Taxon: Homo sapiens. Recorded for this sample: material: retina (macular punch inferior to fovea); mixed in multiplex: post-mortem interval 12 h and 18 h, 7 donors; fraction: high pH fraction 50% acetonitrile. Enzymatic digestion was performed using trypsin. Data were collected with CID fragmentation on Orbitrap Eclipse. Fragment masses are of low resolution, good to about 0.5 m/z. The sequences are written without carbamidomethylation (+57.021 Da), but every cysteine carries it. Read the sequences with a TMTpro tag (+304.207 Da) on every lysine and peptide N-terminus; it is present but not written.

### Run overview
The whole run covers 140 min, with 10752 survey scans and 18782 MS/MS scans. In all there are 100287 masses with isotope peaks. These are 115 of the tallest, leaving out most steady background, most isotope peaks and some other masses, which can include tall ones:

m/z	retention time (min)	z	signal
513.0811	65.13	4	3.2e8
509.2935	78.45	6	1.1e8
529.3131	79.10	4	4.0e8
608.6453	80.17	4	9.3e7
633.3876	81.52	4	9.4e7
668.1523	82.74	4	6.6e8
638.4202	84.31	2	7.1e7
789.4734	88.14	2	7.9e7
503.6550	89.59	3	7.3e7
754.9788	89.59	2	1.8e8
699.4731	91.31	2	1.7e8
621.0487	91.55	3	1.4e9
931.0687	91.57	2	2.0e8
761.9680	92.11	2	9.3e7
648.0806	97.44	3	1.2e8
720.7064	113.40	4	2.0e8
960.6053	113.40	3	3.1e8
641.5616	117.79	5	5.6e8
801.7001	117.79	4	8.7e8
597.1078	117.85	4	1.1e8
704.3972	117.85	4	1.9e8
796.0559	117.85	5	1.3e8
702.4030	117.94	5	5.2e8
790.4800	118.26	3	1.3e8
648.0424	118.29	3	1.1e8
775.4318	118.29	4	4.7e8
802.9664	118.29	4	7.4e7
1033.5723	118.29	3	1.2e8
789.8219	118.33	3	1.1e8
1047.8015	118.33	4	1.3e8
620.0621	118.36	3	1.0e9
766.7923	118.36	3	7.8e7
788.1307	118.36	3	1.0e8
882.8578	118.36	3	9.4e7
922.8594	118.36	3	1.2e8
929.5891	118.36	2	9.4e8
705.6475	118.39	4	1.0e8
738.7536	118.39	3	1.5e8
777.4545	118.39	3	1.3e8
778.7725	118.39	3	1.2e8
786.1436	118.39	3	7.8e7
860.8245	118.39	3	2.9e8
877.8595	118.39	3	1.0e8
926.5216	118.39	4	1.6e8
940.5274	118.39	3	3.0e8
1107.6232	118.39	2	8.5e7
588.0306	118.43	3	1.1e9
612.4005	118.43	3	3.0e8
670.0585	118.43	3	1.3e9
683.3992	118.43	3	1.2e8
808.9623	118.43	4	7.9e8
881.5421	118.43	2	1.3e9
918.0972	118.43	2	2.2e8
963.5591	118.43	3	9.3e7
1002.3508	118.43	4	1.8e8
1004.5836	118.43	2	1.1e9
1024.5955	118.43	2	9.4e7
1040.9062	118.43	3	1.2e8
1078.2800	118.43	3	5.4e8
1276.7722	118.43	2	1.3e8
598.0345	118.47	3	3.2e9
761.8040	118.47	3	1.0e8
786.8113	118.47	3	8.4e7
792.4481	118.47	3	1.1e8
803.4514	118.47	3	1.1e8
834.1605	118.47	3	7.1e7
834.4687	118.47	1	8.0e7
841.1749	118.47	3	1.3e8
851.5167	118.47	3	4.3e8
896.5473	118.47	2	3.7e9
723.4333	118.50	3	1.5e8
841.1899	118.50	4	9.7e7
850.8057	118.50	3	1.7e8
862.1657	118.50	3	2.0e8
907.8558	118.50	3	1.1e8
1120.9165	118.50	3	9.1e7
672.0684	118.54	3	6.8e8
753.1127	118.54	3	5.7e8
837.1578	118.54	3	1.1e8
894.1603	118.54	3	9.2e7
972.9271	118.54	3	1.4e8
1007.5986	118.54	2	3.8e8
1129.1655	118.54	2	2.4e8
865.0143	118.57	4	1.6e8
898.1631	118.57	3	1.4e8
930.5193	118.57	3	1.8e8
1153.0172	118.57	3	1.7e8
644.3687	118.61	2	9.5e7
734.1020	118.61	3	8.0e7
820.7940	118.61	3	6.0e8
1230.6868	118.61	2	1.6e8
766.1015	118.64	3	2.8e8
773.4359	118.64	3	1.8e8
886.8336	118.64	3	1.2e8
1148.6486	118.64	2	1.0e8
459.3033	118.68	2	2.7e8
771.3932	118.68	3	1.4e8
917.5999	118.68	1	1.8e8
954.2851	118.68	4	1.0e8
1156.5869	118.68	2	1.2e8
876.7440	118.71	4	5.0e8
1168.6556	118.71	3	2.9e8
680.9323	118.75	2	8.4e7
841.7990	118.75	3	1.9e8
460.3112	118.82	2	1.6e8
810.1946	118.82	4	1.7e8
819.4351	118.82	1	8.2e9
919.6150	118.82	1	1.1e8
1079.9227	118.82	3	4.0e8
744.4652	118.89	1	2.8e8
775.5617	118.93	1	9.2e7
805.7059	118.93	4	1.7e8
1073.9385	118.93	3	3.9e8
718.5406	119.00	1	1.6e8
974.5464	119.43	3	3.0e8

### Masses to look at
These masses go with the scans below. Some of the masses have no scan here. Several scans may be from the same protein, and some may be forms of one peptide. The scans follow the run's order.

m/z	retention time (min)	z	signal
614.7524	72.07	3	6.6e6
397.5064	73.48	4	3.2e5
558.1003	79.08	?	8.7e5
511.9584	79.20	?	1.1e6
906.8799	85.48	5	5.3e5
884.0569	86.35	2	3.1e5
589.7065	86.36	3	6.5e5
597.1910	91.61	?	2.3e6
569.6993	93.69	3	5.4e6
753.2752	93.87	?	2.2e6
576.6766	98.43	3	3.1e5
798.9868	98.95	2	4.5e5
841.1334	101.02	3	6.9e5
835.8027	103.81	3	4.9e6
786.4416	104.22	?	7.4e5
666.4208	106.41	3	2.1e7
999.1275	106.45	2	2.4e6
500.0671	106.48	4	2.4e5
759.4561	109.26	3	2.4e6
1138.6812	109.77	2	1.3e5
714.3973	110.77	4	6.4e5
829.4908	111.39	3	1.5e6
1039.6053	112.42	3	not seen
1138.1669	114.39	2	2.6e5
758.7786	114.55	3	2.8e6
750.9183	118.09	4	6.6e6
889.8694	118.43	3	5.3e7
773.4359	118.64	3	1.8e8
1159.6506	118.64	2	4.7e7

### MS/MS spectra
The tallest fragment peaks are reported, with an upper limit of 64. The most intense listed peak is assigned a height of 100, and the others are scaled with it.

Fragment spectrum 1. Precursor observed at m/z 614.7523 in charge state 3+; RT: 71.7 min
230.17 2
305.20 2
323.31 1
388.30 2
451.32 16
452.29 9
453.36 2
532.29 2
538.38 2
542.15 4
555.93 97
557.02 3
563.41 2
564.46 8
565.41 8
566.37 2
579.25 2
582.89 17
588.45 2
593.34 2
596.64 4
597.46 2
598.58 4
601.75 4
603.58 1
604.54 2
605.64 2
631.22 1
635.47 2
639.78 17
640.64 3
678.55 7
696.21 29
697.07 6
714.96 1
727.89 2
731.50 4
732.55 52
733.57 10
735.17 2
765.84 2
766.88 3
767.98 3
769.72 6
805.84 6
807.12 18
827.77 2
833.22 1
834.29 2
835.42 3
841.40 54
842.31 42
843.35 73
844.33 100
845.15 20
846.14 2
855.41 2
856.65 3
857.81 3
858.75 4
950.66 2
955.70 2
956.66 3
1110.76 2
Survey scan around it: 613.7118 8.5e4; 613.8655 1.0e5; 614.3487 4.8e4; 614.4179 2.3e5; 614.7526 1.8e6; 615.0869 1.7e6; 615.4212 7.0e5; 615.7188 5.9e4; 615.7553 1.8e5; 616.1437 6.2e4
Peak assignments: 451.32 y1, 564.46 y2, 732.55 y4, 582.89 y5++, 696.21 y7++, 678.55 b3, 1110.76 b4, 555.93 b4++, 639.78 y6++ or b6++, 733.57 y4 M+1
Possible identities:
1. FILKPAIK 99%

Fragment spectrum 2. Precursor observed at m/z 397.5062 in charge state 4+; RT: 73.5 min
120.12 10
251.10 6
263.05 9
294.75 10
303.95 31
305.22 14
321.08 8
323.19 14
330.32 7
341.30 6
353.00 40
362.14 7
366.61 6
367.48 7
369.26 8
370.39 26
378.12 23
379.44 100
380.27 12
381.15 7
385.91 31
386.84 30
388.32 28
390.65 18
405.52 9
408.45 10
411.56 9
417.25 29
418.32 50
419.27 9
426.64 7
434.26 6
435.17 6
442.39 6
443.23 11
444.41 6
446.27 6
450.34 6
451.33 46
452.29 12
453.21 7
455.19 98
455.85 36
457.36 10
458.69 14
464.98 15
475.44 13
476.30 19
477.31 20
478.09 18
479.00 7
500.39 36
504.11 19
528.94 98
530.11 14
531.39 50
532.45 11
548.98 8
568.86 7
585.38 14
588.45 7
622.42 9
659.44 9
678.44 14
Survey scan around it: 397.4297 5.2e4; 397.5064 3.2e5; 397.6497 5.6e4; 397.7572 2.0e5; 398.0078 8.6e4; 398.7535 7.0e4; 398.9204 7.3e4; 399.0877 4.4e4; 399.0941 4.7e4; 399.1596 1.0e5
Peak assignments: 451.33 y1, 588.45 y2, 294.75 y2++, 659.44 y3, 330.32 y3++, 455.19 y5++, 303.95 y5+++, 528.94 y6++, 353.00 y6+++, 585.38 y7++, 418.32 b1, 531.39 b2, 678.44 b3, 408.45 b4++, 464.98 b5++, 500.39 b6++, 568.86 b7++, 434.26 y1-NH3, 120.12 imm F, 419.27 b1 M+1, 452.29 y1 M+1, 532.45 b2 M+1
Possible identities:
1. LLFHLAHK 99%

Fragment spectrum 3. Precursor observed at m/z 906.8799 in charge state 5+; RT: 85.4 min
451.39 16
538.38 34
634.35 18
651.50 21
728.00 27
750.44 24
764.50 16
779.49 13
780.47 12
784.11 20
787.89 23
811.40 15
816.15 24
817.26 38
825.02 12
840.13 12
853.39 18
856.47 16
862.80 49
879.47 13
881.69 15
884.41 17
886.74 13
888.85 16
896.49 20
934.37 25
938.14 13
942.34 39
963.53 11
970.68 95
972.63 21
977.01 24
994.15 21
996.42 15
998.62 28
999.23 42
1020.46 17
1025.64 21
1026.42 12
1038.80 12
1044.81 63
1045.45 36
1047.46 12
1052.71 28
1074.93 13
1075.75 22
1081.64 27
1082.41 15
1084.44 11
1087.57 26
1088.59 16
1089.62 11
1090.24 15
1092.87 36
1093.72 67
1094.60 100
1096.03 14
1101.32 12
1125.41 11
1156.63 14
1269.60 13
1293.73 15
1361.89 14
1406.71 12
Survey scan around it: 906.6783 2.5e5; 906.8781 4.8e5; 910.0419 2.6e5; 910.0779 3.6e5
Peak assignments: -
Possible identities: unknown

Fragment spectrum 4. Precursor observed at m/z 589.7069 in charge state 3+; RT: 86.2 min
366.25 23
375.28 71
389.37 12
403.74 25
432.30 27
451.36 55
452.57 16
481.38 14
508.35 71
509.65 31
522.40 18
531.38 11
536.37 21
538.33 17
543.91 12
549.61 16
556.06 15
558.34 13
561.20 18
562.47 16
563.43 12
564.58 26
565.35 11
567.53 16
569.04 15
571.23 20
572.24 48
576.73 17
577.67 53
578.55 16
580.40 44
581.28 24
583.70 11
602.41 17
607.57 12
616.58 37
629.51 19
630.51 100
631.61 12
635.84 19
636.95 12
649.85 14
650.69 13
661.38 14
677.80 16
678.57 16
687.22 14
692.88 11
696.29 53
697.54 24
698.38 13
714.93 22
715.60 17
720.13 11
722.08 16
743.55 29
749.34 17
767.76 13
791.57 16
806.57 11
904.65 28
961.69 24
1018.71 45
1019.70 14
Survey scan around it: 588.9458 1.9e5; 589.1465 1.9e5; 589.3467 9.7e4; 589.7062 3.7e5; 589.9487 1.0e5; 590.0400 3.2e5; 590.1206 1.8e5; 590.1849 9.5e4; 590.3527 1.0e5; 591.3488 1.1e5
Peak assignments: 451.36 y1, 508.35 y2, 375.28 y5++, 806.57 y6, 403.74 y6++, 432.30 y7++, 531.38 b2, 791.57 b4, 904.65 b5, 961.69 b6, 481.38 b6++, 1018.71 b7, 509.65 b7++, 558.34 b8++, 630.51 b10++, 1019.70 b7 M+1
Possible identities:
1. IIFIIGGPGSGK 99%

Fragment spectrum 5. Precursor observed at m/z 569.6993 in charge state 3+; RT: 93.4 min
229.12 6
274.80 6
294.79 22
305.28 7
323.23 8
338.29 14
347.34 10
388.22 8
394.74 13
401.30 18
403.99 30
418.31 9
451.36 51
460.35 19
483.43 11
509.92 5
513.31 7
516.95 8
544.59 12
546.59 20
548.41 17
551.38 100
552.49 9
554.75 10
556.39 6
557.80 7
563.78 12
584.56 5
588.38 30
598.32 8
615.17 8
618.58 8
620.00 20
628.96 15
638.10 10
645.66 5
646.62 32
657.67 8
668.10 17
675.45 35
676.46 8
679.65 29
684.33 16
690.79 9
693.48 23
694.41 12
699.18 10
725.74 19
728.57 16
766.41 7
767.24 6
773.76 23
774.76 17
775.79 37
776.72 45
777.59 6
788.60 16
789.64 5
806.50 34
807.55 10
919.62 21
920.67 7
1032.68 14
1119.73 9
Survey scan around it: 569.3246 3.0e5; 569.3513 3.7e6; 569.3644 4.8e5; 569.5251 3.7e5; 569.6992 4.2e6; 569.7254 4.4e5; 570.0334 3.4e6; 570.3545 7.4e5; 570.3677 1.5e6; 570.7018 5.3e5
Peak assignments: 451.36 y1, 588.38 y2, 294.79 y2++, 675.45 y3, 788.60 y4, 645.66 y8++, 418.31 b1, 693.48 b3, 806.50 b4, 403.99 b4++, 919.62 b5, 460.35 b5++, 1032.68 b6, 516.95 b6++, 1119.73 b7, 628.96 b8++, 551.38 b7-H2O++, 620.00 b8-H2O++, 394.74 y4++ or b4-H2O++, 563.78 precursor-H2O+++, 694.41 b3 M+1, 789.64 y4 M+1, 807.55 b4 M+1, 920.67 b5 M+1
Possible identities:
1. IFQLLLSHK 99%

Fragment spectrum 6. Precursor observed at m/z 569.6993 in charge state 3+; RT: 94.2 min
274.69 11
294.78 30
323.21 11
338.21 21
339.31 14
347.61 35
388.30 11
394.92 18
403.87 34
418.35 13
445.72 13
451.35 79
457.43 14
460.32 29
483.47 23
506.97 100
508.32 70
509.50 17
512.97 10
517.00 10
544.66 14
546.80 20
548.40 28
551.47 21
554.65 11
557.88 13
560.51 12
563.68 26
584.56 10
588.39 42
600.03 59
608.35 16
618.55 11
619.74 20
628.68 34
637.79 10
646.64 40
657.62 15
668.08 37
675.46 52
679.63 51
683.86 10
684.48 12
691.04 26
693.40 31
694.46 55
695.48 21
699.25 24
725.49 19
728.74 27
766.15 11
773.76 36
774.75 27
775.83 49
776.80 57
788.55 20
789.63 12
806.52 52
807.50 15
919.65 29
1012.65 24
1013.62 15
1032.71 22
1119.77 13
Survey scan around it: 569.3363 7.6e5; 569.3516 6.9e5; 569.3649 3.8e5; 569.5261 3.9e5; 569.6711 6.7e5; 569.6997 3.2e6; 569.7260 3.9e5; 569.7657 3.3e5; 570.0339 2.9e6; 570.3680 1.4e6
The same precursor as scan 5. The peaks in common include that scan's b6++, b7, b8++, y1, y2, y2++, y3 and y4.
Peak assignments: 451.35 y1, 588.39 y2, 294.78 y2++, 675.46 y3, 788.55 y4, 418.35 b1, 693.40 b3, 806.52 b4, 403.87 b4++, 919.65 b5, 460.32 b5++, 1032.71 b6, 517.00 b6++, 1119.77 b7, 560.51 b7++, 628.68 b8++, 551.47 b7-H2O++, 394.92 y4++ or b4-H2O++, 789.63 y4 M+1, 807.50 b4 M+1
Possible identities:
1. IFQLLLSHK 99%

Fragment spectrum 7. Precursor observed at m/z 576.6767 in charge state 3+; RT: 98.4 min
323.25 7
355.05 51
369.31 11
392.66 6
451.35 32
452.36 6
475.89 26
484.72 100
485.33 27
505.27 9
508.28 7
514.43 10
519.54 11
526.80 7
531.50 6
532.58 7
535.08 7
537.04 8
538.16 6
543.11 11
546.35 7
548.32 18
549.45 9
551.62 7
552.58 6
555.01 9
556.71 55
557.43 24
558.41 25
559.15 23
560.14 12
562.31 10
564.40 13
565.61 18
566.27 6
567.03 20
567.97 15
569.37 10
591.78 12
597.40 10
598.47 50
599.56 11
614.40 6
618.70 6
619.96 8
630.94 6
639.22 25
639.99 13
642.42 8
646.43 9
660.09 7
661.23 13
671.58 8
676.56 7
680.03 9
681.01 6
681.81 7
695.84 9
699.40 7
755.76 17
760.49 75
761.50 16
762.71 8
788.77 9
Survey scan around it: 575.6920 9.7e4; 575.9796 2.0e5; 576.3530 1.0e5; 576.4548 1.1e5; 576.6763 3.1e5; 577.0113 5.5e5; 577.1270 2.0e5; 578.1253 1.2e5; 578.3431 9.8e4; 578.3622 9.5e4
Peak assignments: 451.35 y1, 598.47 y2, 484.72 y5++, 548.32 b2, 760.49 b4, 452.36 y1 M+1, 549.45 b2 M+1, 599.56 y2 M+1, 761.50 b4 M+1
Possible identities:
1. WGLVPSWFK 99%

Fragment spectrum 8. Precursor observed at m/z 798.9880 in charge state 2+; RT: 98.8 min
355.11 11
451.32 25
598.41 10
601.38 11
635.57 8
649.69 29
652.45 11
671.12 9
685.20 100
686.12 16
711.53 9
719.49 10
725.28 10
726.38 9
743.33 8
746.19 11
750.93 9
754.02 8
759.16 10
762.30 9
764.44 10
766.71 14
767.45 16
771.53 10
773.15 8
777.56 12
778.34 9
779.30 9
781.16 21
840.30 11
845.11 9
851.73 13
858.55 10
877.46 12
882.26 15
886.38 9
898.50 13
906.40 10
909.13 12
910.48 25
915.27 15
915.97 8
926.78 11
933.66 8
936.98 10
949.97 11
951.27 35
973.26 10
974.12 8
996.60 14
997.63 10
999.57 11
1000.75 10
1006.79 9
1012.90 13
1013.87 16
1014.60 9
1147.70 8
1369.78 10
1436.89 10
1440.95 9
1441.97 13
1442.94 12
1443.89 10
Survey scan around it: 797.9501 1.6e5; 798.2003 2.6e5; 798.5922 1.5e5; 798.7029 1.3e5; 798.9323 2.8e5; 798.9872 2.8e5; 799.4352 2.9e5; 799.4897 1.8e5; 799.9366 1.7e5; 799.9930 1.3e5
Peak assignments: 598.41 y2, 711.53 y3, 858.55 y4, 886.38 b5, 999.57 b6, 451.32 y1 or a2
Possible identities:
1. SSLFFLFK 90%

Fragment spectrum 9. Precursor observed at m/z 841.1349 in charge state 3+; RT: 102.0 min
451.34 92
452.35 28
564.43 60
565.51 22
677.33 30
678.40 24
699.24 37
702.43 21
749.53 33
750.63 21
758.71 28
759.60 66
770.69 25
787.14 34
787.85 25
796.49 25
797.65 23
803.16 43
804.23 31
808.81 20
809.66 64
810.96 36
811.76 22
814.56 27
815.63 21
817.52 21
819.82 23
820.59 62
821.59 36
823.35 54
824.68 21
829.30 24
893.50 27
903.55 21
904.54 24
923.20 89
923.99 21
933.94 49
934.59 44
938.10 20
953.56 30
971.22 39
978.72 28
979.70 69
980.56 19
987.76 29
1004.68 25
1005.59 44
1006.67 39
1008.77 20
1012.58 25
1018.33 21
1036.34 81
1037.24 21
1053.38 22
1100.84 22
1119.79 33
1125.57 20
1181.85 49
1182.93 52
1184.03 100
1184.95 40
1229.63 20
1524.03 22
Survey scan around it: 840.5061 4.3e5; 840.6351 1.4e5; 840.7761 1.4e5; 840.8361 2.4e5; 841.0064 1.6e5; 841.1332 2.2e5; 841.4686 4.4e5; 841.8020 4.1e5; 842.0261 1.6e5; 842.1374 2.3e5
Peak assignments: 451.34 y1, 564.43 y2, 677.33 y3, 1125.57 y6, 758.71 y9++, 893.50 b5, 1119.79 b7, 699.24 b9++, 923.20 b12++, 1036.34 b14++, 978.72 a6 or y13++
Possible identities:
1. M[+15.9949]INTLILNYCQCLLK 99%

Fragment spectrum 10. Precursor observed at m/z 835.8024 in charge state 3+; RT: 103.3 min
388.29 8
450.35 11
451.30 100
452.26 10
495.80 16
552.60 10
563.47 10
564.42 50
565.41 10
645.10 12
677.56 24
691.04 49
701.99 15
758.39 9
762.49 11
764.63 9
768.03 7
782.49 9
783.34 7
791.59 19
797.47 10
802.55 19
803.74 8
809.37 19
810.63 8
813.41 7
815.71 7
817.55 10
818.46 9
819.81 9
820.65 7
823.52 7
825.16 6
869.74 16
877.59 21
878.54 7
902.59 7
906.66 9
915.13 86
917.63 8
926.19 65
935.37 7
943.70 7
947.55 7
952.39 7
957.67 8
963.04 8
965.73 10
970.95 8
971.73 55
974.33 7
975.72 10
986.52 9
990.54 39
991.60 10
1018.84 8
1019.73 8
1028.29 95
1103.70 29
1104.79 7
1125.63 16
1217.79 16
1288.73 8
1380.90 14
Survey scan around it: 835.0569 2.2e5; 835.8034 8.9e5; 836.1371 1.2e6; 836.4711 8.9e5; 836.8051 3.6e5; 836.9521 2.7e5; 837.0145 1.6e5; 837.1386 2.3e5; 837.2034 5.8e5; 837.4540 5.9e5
Compared with scan 9, the neutral mass is about 16.00 Da lighter. Recurring here: scan 9's y1, y2, y3, y6 and y9++. Shifted by that mass, divided by the ion's charge: that scan's b5 to 877.59, b7 to 1103.70, b9++ to 691.04, b12++ to 915.13, b14++ to 1028.29.
Peak assignments: 451.30 y1, 564.42 y2, 677.56 y3, 965.73 y5, 1125.63 y6, 563.47 y6++, 1288.73 y7, 645.10 y7++, 701.99 y8++, 758.39 y9++, 877.59 b5, 990.54 b6, 1103.70 b7, 552.60 b7++, 1217.79 b8, 1380.90 b9, 691.04 b9++, 915.13 b12++, 971.73 b13++, 1028.29 b14++, 947.55 y5-H2O, 452.26 y1 M+1, 565.41 y2 M+1, 878.54 b5 M+1, 991.60 b6 M+1, 1104.79 b7 M+1
Possible identities:
1. MINTLILNYCQCLLK 99%

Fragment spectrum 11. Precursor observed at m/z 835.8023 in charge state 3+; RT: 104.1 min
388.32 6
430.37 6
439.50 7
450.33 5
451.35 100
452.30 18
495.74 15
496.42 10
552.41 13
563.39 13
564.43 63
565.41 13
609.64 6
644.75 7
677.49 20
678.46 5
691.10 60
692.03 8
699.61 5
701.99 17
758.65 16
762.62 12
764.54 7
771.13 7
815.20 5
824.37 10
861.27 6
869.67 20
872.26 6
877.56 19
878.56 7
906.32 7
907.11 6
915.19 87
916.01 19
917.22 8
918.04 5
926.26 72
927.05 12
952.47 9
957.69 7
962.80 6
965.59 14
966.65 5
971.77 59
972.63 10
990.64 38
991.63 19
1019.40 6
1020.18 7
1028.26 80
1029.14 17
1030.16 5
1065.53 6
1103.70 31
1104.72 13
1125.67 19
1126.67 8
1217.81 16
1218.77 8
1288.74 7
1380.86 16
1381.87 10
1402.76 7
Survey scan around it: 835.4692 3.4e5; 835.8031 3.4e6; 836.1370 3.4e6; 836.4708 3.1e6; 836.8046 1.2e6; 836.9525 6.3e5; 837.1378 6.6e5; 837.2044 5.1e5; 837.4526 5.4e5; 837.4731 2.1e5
The same precursor as scan 10. Shared peaks include that scan's y3, y5, y6, y6++, y7, y7++, y8++ and y9++.
Peak assignments: 451.35 y1, 564.43 y2, 677.49 y3, 965.59 y5, 1125.67 y6, 563.39 y6++, 1288.74 y7, 644.75 y7++, 1402.76 y8, 701.99 y8++, 758.65 y9++, 815.20 y10++, 764.54 b4, 877.56 b5, 990.64 b6, 1103.70 b7, 552.41 b7++, 1217.81 b8, 609.64 b8++, 1380.86 b9, 691.10 b9++, 771.13 b10++, 915.19 b12++, 971.77 b13++, 1028.26 b14++, 452.30 y1 M+1, 565.41 y2 M+1, 678.46 y3 M+1, 878.56 b5 M+1, 966.65 y5 M+1, 991.63 b6 M+1, 1104.72 b7 M+1, 1126.67 y6 M+1, 1218.77 b8 M+1, 1381.87 b9 M+1
Possible identities:
1. MINTLILNYCQCLLK 99%

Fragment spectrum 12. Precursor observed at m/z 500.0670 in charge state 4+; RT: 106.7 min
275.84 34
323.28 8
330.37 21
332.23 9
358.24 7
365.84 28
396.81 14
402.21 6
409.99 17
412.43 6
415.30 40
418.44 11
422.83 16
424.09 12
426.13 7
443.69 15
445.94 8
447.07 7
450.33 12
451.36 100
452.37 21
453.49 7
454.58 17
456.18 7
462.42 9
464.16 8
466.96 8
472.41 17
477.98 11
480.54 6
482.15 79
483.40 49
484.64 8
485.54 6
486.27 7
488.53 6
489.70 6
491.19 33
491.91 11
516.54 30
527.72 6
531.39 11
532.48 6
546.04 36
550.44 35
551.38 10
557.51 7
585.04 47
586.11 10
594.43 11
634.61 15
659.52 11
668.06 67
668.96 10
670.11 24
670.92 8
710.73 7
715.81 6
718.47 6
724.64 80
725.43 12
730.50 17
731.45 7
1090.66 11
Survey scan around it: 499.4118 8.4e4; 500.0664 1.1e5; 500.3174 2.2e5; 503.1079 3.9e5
Peak assignments: 451.36 y1, 550.44 y2, 275.84 y2++, 332.23 y3++, 454.58 y5++, 527.72 y6++, 585.04 y7++, 634.61 y8++, 670.11 y9++, 418.44 b1, 531.39 b2, 659.52 b3, 730.50 b4, 472.41 b6++, 1090.66 b7, 546.04 b7++, 594.43 b8++, 668.06 b9++, 724.64 b10++, 452.37 y1 M+1, 551.38 y2 M+1, 731.45 b4 M+1
Possible identities:
1. ILQAVNFPFLVK 99%

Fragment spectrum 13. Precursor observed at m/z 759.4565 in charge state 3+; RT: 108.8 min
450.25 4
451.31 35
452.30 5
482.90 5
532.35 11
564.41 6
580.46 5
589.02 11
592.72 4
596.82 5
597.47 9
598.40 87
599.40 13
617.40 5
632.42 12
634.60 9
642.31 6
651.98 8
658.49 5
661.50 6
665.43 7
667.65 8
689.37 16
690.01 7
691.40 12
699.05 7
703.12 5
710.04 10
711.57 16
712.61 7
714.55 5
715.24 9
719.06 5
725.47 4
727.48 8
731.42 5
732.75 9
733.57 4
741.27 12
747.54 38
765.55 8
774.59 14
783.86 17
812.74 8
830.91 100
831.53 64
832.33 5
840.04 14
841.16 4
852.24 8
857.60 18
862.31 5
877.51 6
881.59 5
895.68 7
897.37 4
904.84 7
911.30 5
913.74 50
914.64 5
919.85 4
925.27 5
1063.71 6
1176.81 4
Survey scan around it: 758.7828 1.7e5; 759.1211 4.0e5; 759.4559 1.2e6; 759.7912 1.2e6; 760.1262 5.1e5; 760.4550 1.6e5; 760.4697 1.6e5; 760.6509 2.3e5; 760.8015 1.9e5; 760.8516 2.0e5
Peak assignments: 451.31 y1, 598.40 y2, 711.57 y3, 812.74 y4, 1063.71 b7, 1176.81 b8, 589.02 b8++, 632.42 b9++, 689.37 b11++, 732.75 b12++, 783.86 b13++, 840.04 b14++, 913.74 b15++, 881.59 y5-H2O, 651.98 b10-H2O++, 774.59 b13-H2O++, 830.91 b14-H2O++, 452.30 y1 M+1, 599.40 y2 M+1, 712.61 y3 M+1
Possible identities:
1. TLFANIVLSGGSTLFK 90%

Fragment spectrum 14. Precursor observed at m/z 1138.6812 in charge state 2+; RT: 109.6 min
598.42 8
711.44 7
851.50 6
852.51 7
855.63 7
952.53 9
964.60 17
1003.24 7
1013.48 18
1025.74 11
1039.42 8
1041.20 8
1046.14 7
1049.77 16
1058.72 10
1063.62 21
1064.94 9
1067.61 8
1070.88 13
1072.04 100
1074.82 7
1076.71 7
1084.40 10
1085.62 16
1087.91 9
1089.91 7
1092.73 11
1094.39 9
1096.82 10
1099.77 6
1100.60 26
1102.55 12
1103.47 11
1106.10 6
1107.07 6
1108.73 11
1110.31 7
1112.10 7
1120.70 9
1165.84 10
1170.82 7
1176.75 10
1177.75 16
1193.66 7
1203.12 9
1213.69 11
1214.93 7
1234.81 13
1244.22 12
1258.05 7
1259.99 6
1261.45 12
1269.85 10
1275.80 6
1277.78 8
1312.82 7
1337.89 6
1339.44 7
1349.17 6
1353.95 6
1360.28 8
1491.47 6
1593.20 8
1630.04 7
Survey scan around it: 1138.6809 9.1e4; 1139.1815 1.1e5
The same neutral mass as scan 13, in a different charge state. Recurring here: that scan's b7, b8, y2 and y3.
Peak assignments: 598.42 y2, 711.44 y3, 1013.48 y7, 1100.60 y8, 1213.69 y9, 1312.82 y10, 851.50 b5, 964.60 b6, 1063.62 b7, 1176.75 b8
Possible identities:
1. TLFANIVLSGGSTLFK 90%

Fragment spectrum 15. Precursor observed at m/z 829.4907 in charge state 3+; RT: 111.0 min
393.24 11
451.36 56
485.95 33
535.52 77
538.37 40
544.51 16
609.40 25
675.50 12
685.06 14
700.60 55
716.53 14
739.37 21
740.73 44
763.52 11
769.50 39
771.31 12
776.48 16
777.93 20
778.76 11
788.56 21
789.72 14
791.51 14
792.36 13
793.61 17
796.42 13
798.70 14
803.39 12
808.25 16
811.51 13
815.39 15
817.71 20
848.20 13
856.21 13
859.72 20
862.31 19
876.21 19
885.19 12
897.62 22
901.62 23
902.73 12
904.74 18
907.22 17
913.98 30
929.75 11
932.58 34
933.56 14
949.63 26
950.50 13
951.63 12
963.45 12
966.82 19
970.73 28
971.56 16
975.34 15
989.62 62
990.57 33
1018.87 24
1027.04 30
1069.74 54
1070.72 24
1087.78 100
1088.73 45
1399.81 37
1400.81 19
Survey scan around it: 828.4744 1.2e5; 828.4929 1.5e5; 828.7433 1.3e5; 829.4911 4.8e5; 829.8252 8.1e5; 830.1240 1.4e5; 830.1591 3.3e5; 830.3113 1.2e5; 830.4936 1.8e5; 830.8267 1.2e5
Peak assignments: 451.36 y1, 538.37 y2, 609.40 y3, 769.50 y4, 932.58 y5, 989.62 y6, 1399.81 y10, 700.60 y10++, 793.61 y12++, 675.50 b4, 788.56 b5, 901.62 b6, 1087.78 b8, 859.72 b14++, 975.34 b16++, 1018.87 b17++, 970.73 b7-H2O, 1069.74 b8-H2O, 740.73 b12-H2O++, 902.73 b6 M+1, 933.56 y5 M+1, 990.57 y6 M+1, 1070.72 b8-H2O M+1, 1088.73 b8 M+1, 1400.81 y10 M+1
Possible identities:
1. SILGIISVPLSIGYCASK 99%

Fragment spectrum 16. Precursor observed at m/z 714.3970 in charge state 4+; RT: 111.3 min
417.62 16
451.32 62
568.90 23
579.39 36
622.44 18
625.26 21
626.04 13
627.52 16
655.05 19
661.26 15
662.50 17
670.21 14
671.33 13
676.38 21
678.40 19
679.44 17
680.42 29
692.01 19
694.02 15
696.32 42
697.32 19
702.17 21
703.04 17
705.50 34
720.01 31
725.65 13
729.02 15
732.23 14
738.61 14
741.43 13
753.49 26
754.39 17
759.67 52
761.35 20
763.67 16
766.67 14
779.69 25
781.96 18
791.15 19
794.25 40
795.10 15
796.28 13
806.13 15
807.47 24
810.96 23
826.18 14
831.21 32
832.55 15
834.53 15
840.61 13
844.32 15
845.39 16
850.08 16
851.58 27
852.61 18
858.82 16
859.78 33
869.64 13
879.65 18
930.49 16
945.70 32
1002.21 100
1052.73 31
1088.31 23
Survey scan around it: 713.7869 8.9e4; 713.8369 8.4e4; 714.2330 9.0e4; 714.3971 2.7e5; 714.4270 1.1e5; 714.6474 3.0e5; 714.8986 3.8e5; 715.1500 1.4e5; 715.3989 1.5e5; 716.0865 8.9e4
Peak assignments: 451.32 y1, 579.39 y2, 680.42 y3, 859.78 y13++, 741.43 b11++, 945.70 b15++, 1002.21 b16++, 1052.73 b17++, 834.53 y5-H2O or b5-NH3
Possible identities:
1. DNFGIVEGLMTTVHAITATQK 99%

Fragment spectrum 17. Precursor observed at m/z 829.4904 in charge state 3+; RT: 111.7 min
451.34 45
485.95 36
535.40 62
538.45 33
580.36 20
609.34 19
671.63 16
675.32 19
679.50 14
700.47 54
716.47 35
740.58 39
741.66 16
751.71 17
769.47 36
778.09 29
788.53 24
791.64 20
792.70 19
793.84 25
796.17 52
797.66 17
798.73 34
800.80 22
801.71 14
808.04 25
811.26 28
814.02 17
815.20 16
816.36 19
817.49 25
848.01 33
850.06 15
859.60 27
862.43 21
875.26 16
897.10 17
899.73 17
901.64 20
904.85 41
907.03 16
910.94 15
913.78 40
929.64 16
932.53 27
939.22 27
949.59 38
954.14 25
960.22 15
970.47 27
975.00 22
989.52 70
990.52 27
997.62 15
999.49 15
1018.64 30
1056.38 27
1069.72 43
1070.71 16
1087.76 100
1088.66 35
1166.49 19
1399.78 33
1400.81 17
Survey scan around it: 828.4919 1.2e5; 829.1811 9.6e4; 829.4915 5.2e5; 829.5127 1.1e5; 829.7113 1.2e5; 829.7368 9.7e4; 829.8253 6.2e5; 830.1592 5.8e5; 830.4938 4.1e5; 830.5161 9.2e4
The same precursor as scan 15. Shared peaks include that scan's y1, y2, y3, y4, y5, y6, y10 and y10++.
Peak assignments: 451.34 y1, 538.45 y2, 609.34 y3, 769.47 y4, 932.53 y5, 989.52 y6, 1399.78 y10, 700.47 y10++, 850.06 y13++, 675.32 b4, 788.53 b5, 901.64 b6, 1087.76 b8, 778.09 b13++, 859.60 b14++, 975.00 b16++, 1018.64 b17++, 1069.72 b8-H2O, 740.58 b12-H2O++, 990.52 y6 M+1, 1070.71 b8-H2O M+1, 1088.66 b8 M+1, 1400.81 y10 M+1
Possible identities:
1. SILGIISVPLSIGYCASK 99%

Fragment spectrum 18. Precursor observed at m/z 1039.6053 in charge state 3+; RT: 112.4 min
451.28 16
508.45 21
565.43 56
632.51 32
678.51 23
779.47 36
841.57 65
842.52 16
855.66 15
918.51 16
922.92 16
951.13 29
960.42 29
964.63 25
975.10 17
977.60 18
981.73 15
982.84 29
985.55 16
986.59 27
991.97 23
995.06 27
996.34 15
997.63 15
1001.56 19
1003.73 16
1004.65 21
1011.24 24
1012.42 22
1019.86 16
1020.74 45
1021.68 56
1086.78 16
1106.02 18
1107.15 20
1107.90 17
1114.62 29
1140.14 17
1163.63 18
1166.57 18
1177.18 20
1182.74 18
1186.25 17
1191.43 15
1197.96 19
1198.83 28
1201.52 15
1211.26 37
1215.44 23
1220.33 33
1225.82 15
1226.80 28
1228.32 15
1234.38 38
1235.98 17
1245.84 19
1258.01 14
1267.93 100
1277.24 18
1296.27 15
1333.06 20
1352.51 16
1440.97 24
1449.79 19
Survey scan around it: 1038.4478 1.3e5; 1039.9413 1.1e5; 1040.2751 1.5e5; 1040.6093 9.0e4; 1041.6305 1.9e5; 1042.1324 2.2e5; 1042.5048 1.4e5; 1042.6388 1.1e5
Peak assignments: 451.28 y1, 508.45 y2, 565.43 y3, 678.51 y4, 779.47 y5, 964.63 y7, 1021.68 y8, 632.51 b3, 1226.80 b9, 1440.97 b11, 841.57 b13++, 1106.02 b18++, 1220.33 b20++, 1004.65 y8-NH3, 1234.38 y21-H2O++, 1211.26 b20-H2O++, 1267.93 b21-H2O++, 1296.27 b22-H2O++, 1198.83 a9
Possible identities:
1. ITLPGNLNVTLQIWDIGGQTIGGK 90%

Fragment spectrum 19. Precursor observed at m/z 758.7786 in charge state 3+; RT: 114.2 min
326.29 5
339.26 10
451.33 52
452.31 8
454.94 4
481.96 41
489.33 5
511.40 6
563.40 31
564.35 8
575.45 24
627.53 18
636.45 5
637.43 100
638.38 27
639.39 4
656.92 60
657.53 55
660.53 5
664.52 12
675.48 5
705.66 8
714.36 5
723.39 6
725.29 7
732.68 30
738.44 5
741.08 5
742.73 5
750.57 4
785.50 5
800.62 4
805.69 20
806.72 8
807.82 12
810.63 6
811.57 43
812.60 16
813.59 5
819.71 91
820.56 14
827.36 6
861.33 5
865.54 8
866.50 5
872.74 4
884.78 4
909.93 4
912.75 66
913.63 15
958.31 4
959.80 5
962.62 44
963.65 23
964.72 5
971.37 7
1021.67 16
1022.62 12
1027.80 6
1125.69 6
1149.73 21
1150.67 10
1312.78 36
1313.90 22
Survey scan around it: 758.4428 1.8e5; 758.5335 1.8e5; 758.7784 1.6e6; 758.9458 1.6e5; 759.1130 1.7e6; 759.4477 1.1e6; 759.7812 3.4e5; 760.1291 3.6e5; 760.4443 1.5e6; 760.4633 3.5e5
Peak assignments: 451.33 y1, 637.43 y2, 750.57 y3, 865.54 y4, 962.62 y5, 481.96 y5++, 1125.69 y6, 563.40 y6++, 627.53 y7++, 732.68 y9++, 664.52 b3, 811.57 b4, 1021.67 b6, 511.40 b6++, 1149.73 b7, 575.45 b7++, 1312.78 b8, 656.92 b8++, 705.66 b9++, 819.71 b11++, 912.75 b12++, 810.63 b11-H2O++, 636.45 a3, 638.38 y2 M+1, 812.60 b4 M+1, 866.50 y4 M+1, 963.65 y5 M+1, 1022.62 b6 M+1, 1150.67 b7 M+1, 1313.90 b8 M+1
Possible identities:
1. FVIFPIQYPDIWK 99%

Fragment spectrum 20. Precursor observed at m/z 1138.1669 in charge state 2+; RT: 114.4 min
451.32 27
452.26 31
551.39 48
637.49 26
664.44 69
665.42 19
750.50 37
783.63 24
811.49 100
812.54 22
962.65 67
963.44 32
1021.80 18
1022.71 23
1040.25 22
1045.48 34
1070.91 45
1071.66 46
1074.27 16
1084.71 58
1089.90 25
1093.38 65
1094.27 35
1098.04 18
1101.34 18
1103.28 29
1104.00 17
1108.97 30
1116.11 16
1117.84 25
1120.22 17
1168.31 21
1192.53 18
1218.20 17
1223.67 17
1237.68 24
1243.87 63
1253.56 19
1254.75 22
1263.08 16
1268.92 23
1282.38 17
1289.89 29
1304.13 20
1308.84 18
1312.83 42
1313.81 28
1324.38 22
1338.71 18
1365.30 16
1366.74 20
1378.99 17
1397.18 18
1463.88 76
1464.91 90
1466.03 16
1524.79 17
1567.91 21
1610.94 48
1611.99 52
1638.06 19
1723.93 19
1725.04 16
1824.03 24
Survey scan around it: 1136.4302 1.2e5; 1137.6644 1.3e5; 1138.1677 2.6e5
Peak assignments: 451.32 y1, 637.49 y2, 750.50 y3, 962.65 y5, 1366.74 y8, 1463.88 y9, 1610.94 y10, 1723.93 y11, 452.26 b1, 551.39 b2, 664.44 b3, 811.49 b4, 1021.80 b6, 1312.83 b8, 1524.79 b10, 1638.06 b11, 1824.03 b12, 783.63 a4, 665.42 b3 M+1, 812.54 b4 M+1, 1313.81 b8 M+1, 1611.99 y10 M+1, 1725.04 y11 M+1
Possible identities:
1. FVIFPIQYPDIWK isolated at M+1 99%

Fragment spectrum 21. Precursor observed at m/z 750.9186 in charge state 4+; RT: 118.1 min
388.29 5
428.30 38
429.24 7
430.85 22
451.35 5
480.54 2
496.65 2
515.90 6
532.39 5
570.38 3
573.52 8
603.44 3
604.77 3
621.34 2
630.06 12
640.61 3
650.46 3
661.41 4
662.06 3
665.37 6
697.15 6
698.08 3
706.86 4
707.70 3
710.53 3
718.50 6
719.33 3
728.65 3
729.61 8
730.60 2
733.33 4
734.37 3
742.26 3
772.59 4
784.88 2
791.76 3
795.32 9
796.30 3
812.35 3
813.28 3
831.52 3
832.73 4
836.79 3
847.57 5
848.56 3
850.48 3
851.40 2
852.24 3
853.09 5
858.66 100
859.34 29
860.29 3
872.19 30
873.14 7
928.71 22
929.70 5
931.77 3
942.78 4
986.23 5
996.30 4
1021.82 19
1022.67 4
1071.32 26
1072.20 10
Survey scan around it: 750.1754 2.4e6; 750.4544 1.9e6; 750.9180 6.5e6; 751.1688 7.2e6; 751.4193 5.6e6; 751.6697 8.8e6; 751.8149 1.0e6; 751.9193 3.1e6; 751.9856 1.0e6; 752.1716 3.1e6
Peak assignments: 428.30 y4, 430.85 y5++, 630.06 y9++, 795.32 y12++, 847.57 b5, 872.19 b12++, 928.71 b13++, 1021.82 b15++, 1071.32 b16++, 429.24 y4 M+1, 848.56 b5 M+1
Possible identities:
1. LVQTTYECLMQAIDAVKPGVR 99%

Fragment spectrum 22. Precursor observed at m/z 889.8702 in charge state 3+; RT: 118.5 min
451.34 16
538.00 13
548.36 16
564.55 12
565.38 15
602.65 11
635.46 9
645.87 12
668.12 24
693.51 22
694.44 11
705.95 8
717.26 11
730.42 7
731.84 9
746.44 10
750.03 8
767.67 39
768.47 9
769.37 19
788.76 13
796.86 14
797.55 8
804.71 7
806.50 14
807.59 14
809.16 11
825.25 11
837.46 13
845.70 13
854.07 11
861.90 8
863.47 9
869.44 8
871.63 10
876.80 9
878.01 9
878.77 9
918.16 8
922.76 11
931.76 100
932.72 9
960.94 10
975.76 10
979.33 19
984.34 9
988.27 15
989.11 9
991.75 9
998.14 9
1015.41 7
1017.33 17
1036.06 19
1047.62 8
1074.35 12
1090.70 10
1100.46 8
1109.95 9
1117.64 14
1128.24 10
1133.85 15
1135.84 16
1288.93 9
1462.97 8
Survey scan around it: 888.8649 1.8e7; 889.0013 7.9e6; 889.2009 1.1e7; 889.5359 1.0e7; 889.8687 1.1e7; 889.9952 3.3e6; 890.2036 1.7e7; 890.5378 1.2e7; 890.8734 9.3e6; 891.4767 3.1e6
Peak assignments: 451.34 y1, 565.38 y2, 693.51 y3, 806.50 y4, 1047.62 y6, 788.76 y11++, 991.75 b6, 668.12 b9++, 1462.97 b10, 767.67 b11++, 931.76 b14++, 988.27 b15++, 548.36 y2-NH3, 922.76 b14-H2O++, 979.33 b15-H2O++, 694.44 y3 M+1
Possible identities:
1. LLLFLSTELQASQILQNK 90%

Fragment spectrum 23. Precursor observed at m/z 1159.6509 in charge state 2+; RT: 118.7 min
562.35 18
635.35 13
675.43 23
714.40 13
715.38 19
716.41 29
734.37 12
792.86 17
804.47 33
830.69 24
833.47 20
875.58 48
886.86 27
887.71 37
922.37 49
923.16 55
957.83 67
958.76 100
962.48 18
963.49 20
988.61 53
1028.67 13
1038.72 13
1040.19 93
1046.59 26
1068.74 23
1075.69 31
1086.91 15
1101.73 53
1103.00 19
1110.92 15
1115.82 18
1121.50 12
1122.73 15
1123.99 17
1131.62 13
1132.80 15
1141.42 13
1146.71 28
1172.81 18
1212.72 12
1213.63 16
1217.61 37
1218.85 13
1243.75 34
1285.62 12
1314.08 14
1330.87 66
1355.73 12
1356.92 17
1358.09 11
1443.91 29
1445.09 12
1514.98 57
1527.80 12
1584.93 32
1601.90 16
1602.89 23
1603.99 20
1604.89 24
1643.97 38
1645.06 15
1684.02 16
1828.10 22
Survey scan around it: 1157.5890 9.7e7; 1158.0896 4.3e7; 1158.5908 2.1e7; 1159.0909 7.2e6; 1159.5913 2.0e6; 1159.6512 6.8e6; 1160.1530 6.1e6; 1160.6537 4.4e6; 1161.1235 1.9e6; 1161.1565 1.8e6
Peak assignments: 635.35 y5, 734.37 y6, 833.47 y7, 962.48 y8, 1075.69 y9, 1146.71 y10, 1217.61 y11, 1330.87 y12, 1443.91 y13, 1514.98 y14, 1643.97 y15, 1828.10 y17, 562.35 b3, 675.43 b4, 804.47 b5, 875.58 b6, 988.61 b7, 1101.73 b8, 1172.81 b9, 1243.75 b10, 1356.92 b11, 1584.93 b13, 1684.02 b14, 716.41 y6-H2O, 1358.09 b11 M+1, 1445.09 y13 M+1, 1645.06 y15 M+1
Possible identities:
1. GEAIEAILAALEVVSEPFR 99%

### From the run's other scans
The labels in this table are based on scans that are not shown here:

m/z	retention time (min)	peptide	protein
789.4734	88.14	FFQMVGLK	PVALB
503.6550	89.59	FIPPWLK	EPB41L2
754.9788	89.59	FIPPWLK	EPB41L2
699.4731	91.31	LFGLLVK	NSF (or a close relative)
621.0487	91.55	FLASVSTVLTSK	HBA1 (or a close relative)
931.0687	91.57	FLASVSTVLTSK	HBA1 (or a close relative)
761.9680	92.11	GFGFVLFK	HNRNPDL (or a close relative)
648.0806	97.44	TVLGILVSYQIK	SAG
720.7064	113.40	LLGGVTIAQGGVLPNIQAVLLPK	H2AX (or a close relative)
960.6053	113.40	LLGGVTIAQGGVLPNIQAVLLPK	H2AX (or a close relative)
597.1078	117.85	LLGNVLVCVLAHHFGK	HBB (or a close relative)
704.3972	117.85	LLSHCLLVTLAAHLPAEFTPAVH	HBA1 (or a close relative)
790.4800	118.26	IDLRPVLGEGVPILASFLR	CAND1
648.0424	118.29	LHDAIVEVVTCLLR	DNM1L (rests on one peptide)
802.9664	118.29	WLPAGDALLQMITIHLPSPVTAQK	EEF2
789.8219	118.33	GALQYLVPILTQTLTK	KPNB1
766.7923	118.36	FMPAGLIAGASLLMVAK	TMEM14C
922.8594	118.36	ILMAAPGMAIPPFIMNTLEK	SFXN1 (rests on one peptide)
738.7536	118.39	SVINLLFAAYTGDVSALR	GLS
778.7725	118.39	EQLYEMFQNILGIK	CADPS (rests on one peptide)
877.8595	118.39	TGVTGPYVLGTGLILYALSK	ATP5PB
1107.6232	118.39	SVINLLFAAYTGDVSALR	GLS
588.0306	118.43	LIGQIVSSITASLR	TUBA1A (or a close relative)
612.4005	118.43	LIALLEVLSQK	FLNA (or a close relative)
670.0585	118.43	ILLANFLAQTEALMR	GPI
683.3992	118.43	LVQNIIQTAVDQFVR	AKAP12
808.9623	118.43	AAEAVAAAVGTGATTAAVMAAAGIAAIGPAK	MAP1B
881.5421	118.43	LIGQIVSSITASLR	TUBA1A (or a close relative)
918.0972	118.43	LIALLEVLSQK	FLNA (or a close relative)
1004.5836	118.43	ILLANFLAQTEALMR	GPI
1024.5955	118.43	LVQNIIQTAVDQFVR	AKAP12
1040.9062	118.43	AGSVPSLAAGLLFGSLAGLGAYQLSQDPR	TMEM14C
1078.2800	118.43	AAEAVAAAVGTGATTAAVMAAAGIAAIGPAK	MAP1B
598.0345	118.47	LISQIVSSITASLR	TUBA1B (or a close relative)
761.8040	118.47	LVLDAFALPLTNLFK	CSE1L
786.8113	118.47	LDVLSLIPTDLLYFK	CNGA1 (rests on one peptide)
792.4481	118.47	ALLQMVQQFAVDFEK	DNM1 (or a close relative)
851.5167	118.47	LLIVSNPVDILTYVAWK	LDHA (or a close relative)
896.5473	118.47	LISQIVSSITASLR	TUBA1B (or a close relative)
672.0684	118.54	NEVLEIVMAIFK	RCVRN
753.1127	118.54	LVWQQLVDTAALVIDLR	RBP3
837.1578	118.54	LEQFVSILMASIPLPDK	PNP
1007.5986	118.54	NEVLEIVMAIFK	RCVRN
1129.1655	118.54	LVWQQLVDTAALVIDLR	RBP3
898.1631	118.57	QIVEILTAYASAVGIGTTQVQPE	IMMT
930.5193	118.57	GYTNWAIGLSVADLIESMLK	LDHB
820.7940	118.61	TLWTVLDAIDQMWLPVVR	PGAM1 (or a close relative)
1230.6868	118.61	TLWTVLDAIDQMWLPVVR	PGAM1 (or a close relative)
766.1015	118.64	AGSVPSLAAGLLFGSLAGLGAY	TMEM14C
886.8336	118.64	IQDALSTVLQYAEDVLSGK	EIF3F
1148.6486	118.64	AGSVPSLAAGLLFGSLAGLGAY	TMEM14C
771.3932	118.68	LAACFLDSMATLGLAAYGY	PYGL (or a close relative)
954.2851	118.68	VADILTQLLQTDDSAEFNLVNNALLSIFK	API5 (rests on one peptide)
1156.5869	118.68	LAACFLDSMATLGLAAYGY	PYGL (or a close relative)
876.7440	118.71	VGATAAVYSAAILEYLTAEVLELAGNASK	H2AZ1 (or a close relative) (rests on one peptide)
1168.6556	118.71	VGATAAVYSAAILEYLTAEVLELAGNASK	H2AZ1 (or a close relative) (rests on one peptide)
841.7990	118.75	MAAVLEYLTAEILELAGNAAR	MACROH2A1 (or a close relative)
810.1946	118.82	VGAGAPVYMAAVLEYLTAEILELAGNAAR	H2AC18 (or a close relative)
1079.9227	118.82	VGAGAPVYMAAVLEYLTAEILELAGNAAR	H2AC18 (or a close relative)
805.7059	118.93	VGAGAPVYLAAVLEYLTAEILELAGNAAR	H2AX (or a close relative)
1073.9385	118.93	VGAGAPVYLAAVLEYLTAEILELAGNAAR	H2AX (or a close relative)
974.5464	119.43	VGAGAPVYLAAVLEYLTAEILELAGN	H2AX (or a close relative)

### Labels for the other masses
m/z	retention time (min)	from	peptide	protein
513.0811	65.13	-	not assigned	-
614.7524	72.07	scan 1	FILKPAIK	MAP2
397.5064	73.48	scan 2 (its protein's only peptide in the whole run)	LLFHLAHK	IFT56 (rests on one peptide)
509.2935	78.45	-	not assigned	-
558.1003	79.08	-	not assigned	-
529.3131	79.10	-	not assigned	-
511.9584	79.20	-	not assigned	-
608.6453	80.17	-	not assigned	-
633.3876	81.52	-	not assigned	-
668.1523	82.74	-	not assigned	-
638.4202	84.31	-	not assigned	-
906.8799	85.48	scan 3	not assigned	-
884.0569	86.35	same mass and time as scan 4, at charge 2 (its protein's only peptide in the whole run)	IIFIIGGPGSGK	AK5 (rests on one peptide)
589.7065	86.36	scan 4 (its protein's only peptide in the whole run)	IIFIIGGPGSGK	AK5 (rests on one peptide)
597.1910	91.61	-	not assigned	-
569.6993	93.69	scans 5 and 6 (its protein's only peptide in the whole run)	IFQLLLSHK	ABCA4 (rests on one peptide)
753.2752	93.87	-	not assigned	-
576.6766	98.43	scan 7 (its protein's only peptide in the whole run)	WGLVPSWFK	HMCES (rests on one peptide)
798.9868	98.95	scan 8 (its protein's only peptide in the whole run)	SSLFFLFK	ARMCX1 (rests on one peptide)
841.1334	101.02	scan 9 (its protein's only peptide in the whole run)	M[+15.9949]INTLILNYCQCLLK	AIPL1 (rests on one peptide)
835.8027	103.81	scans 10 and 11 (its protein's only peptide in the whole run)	MINTLILNYCQCLLK	AIPL1 (rests on one peptide)
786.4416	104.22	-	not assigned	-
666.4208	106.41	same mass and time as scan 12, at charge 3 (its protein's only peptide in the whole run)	ILQAVNFPFLVK	PRKACA (rests on one peptide)
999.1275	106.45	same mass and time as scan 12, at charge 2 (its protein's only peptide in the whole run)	ILQAVNFPFLVK	PRKACA (rests on one peptide)
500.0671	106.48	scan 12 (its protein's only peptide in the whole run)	ILQAVNFPFLVK	PRKACA (rests on one peptide)
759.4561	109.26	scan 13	TLFANIVLSGGSTLFK	ACTR1B
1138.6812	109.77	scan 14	TLFANIVLSGGSTLFK	ACTR1B
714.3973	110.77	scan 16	DNFGIVEGLMTTVHAITATQK	GAPDH
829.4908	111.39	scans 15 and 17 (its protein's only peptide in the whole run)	SILGIISVPLSIGYCASK	DHRS7 (rests on one peptide)
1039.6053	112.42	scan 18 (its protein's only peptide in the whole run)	ITLPGNLNVTLQIWDIGGQTIGGK	RAB28 (rests on one peptide)
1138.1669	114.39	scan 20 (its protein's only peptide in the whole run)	FVIFPIQYPDIWK isolated at M+1	RRM2B (rests on one peptide)
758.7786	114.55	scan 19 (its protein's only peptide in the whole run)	FVIFPIQYPDIWK	RRM2B (rests on one peptide)
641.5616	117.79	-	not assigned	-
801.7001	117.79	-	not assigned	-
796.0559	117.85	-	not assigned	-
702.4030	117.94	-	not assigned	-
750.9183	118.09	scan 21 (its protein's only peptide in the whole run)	LVQTTYECLMQAIDAVKPGVR	METAP1 (rests on one peptide)
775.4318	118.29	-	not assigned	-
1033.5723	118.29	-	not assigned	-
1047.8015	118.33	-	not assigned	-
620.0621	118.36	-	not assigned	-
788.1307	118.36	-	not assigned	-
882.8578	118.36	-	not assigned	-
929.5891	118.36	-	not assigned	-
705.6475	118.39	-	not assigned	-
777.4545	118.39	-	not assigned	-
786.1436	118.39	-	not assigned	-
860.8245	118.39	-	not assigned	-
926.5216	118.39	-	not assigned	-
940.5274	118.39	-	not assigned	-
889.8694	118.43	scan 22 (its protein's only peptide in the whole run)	LLLFLSTELQASQILQNK	FAM98B (rests on one peptide)
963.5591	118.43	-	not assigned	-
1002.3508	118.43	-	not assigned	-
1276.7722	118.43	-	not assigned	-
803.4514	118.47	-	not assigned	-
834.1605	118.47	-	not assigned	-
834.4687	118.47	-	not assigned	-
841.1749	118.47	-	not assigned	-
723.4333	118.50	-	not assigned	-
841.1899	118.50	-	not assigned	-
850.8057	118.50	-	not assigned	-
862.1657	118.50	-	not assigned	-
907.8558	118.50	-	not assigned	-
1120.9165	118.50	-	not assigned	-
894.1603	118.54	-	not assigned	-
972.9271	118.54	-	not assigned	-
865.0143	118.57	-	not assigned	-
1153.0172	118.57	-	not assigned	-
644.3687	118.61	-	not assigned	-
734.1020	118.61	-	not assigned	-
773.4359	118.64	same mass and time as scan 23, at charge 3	GEAIEAILAALEVVSEPFR	PSMD2
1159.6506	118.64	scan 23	GEAIEAILAALEVVSEPFR	PSMD2
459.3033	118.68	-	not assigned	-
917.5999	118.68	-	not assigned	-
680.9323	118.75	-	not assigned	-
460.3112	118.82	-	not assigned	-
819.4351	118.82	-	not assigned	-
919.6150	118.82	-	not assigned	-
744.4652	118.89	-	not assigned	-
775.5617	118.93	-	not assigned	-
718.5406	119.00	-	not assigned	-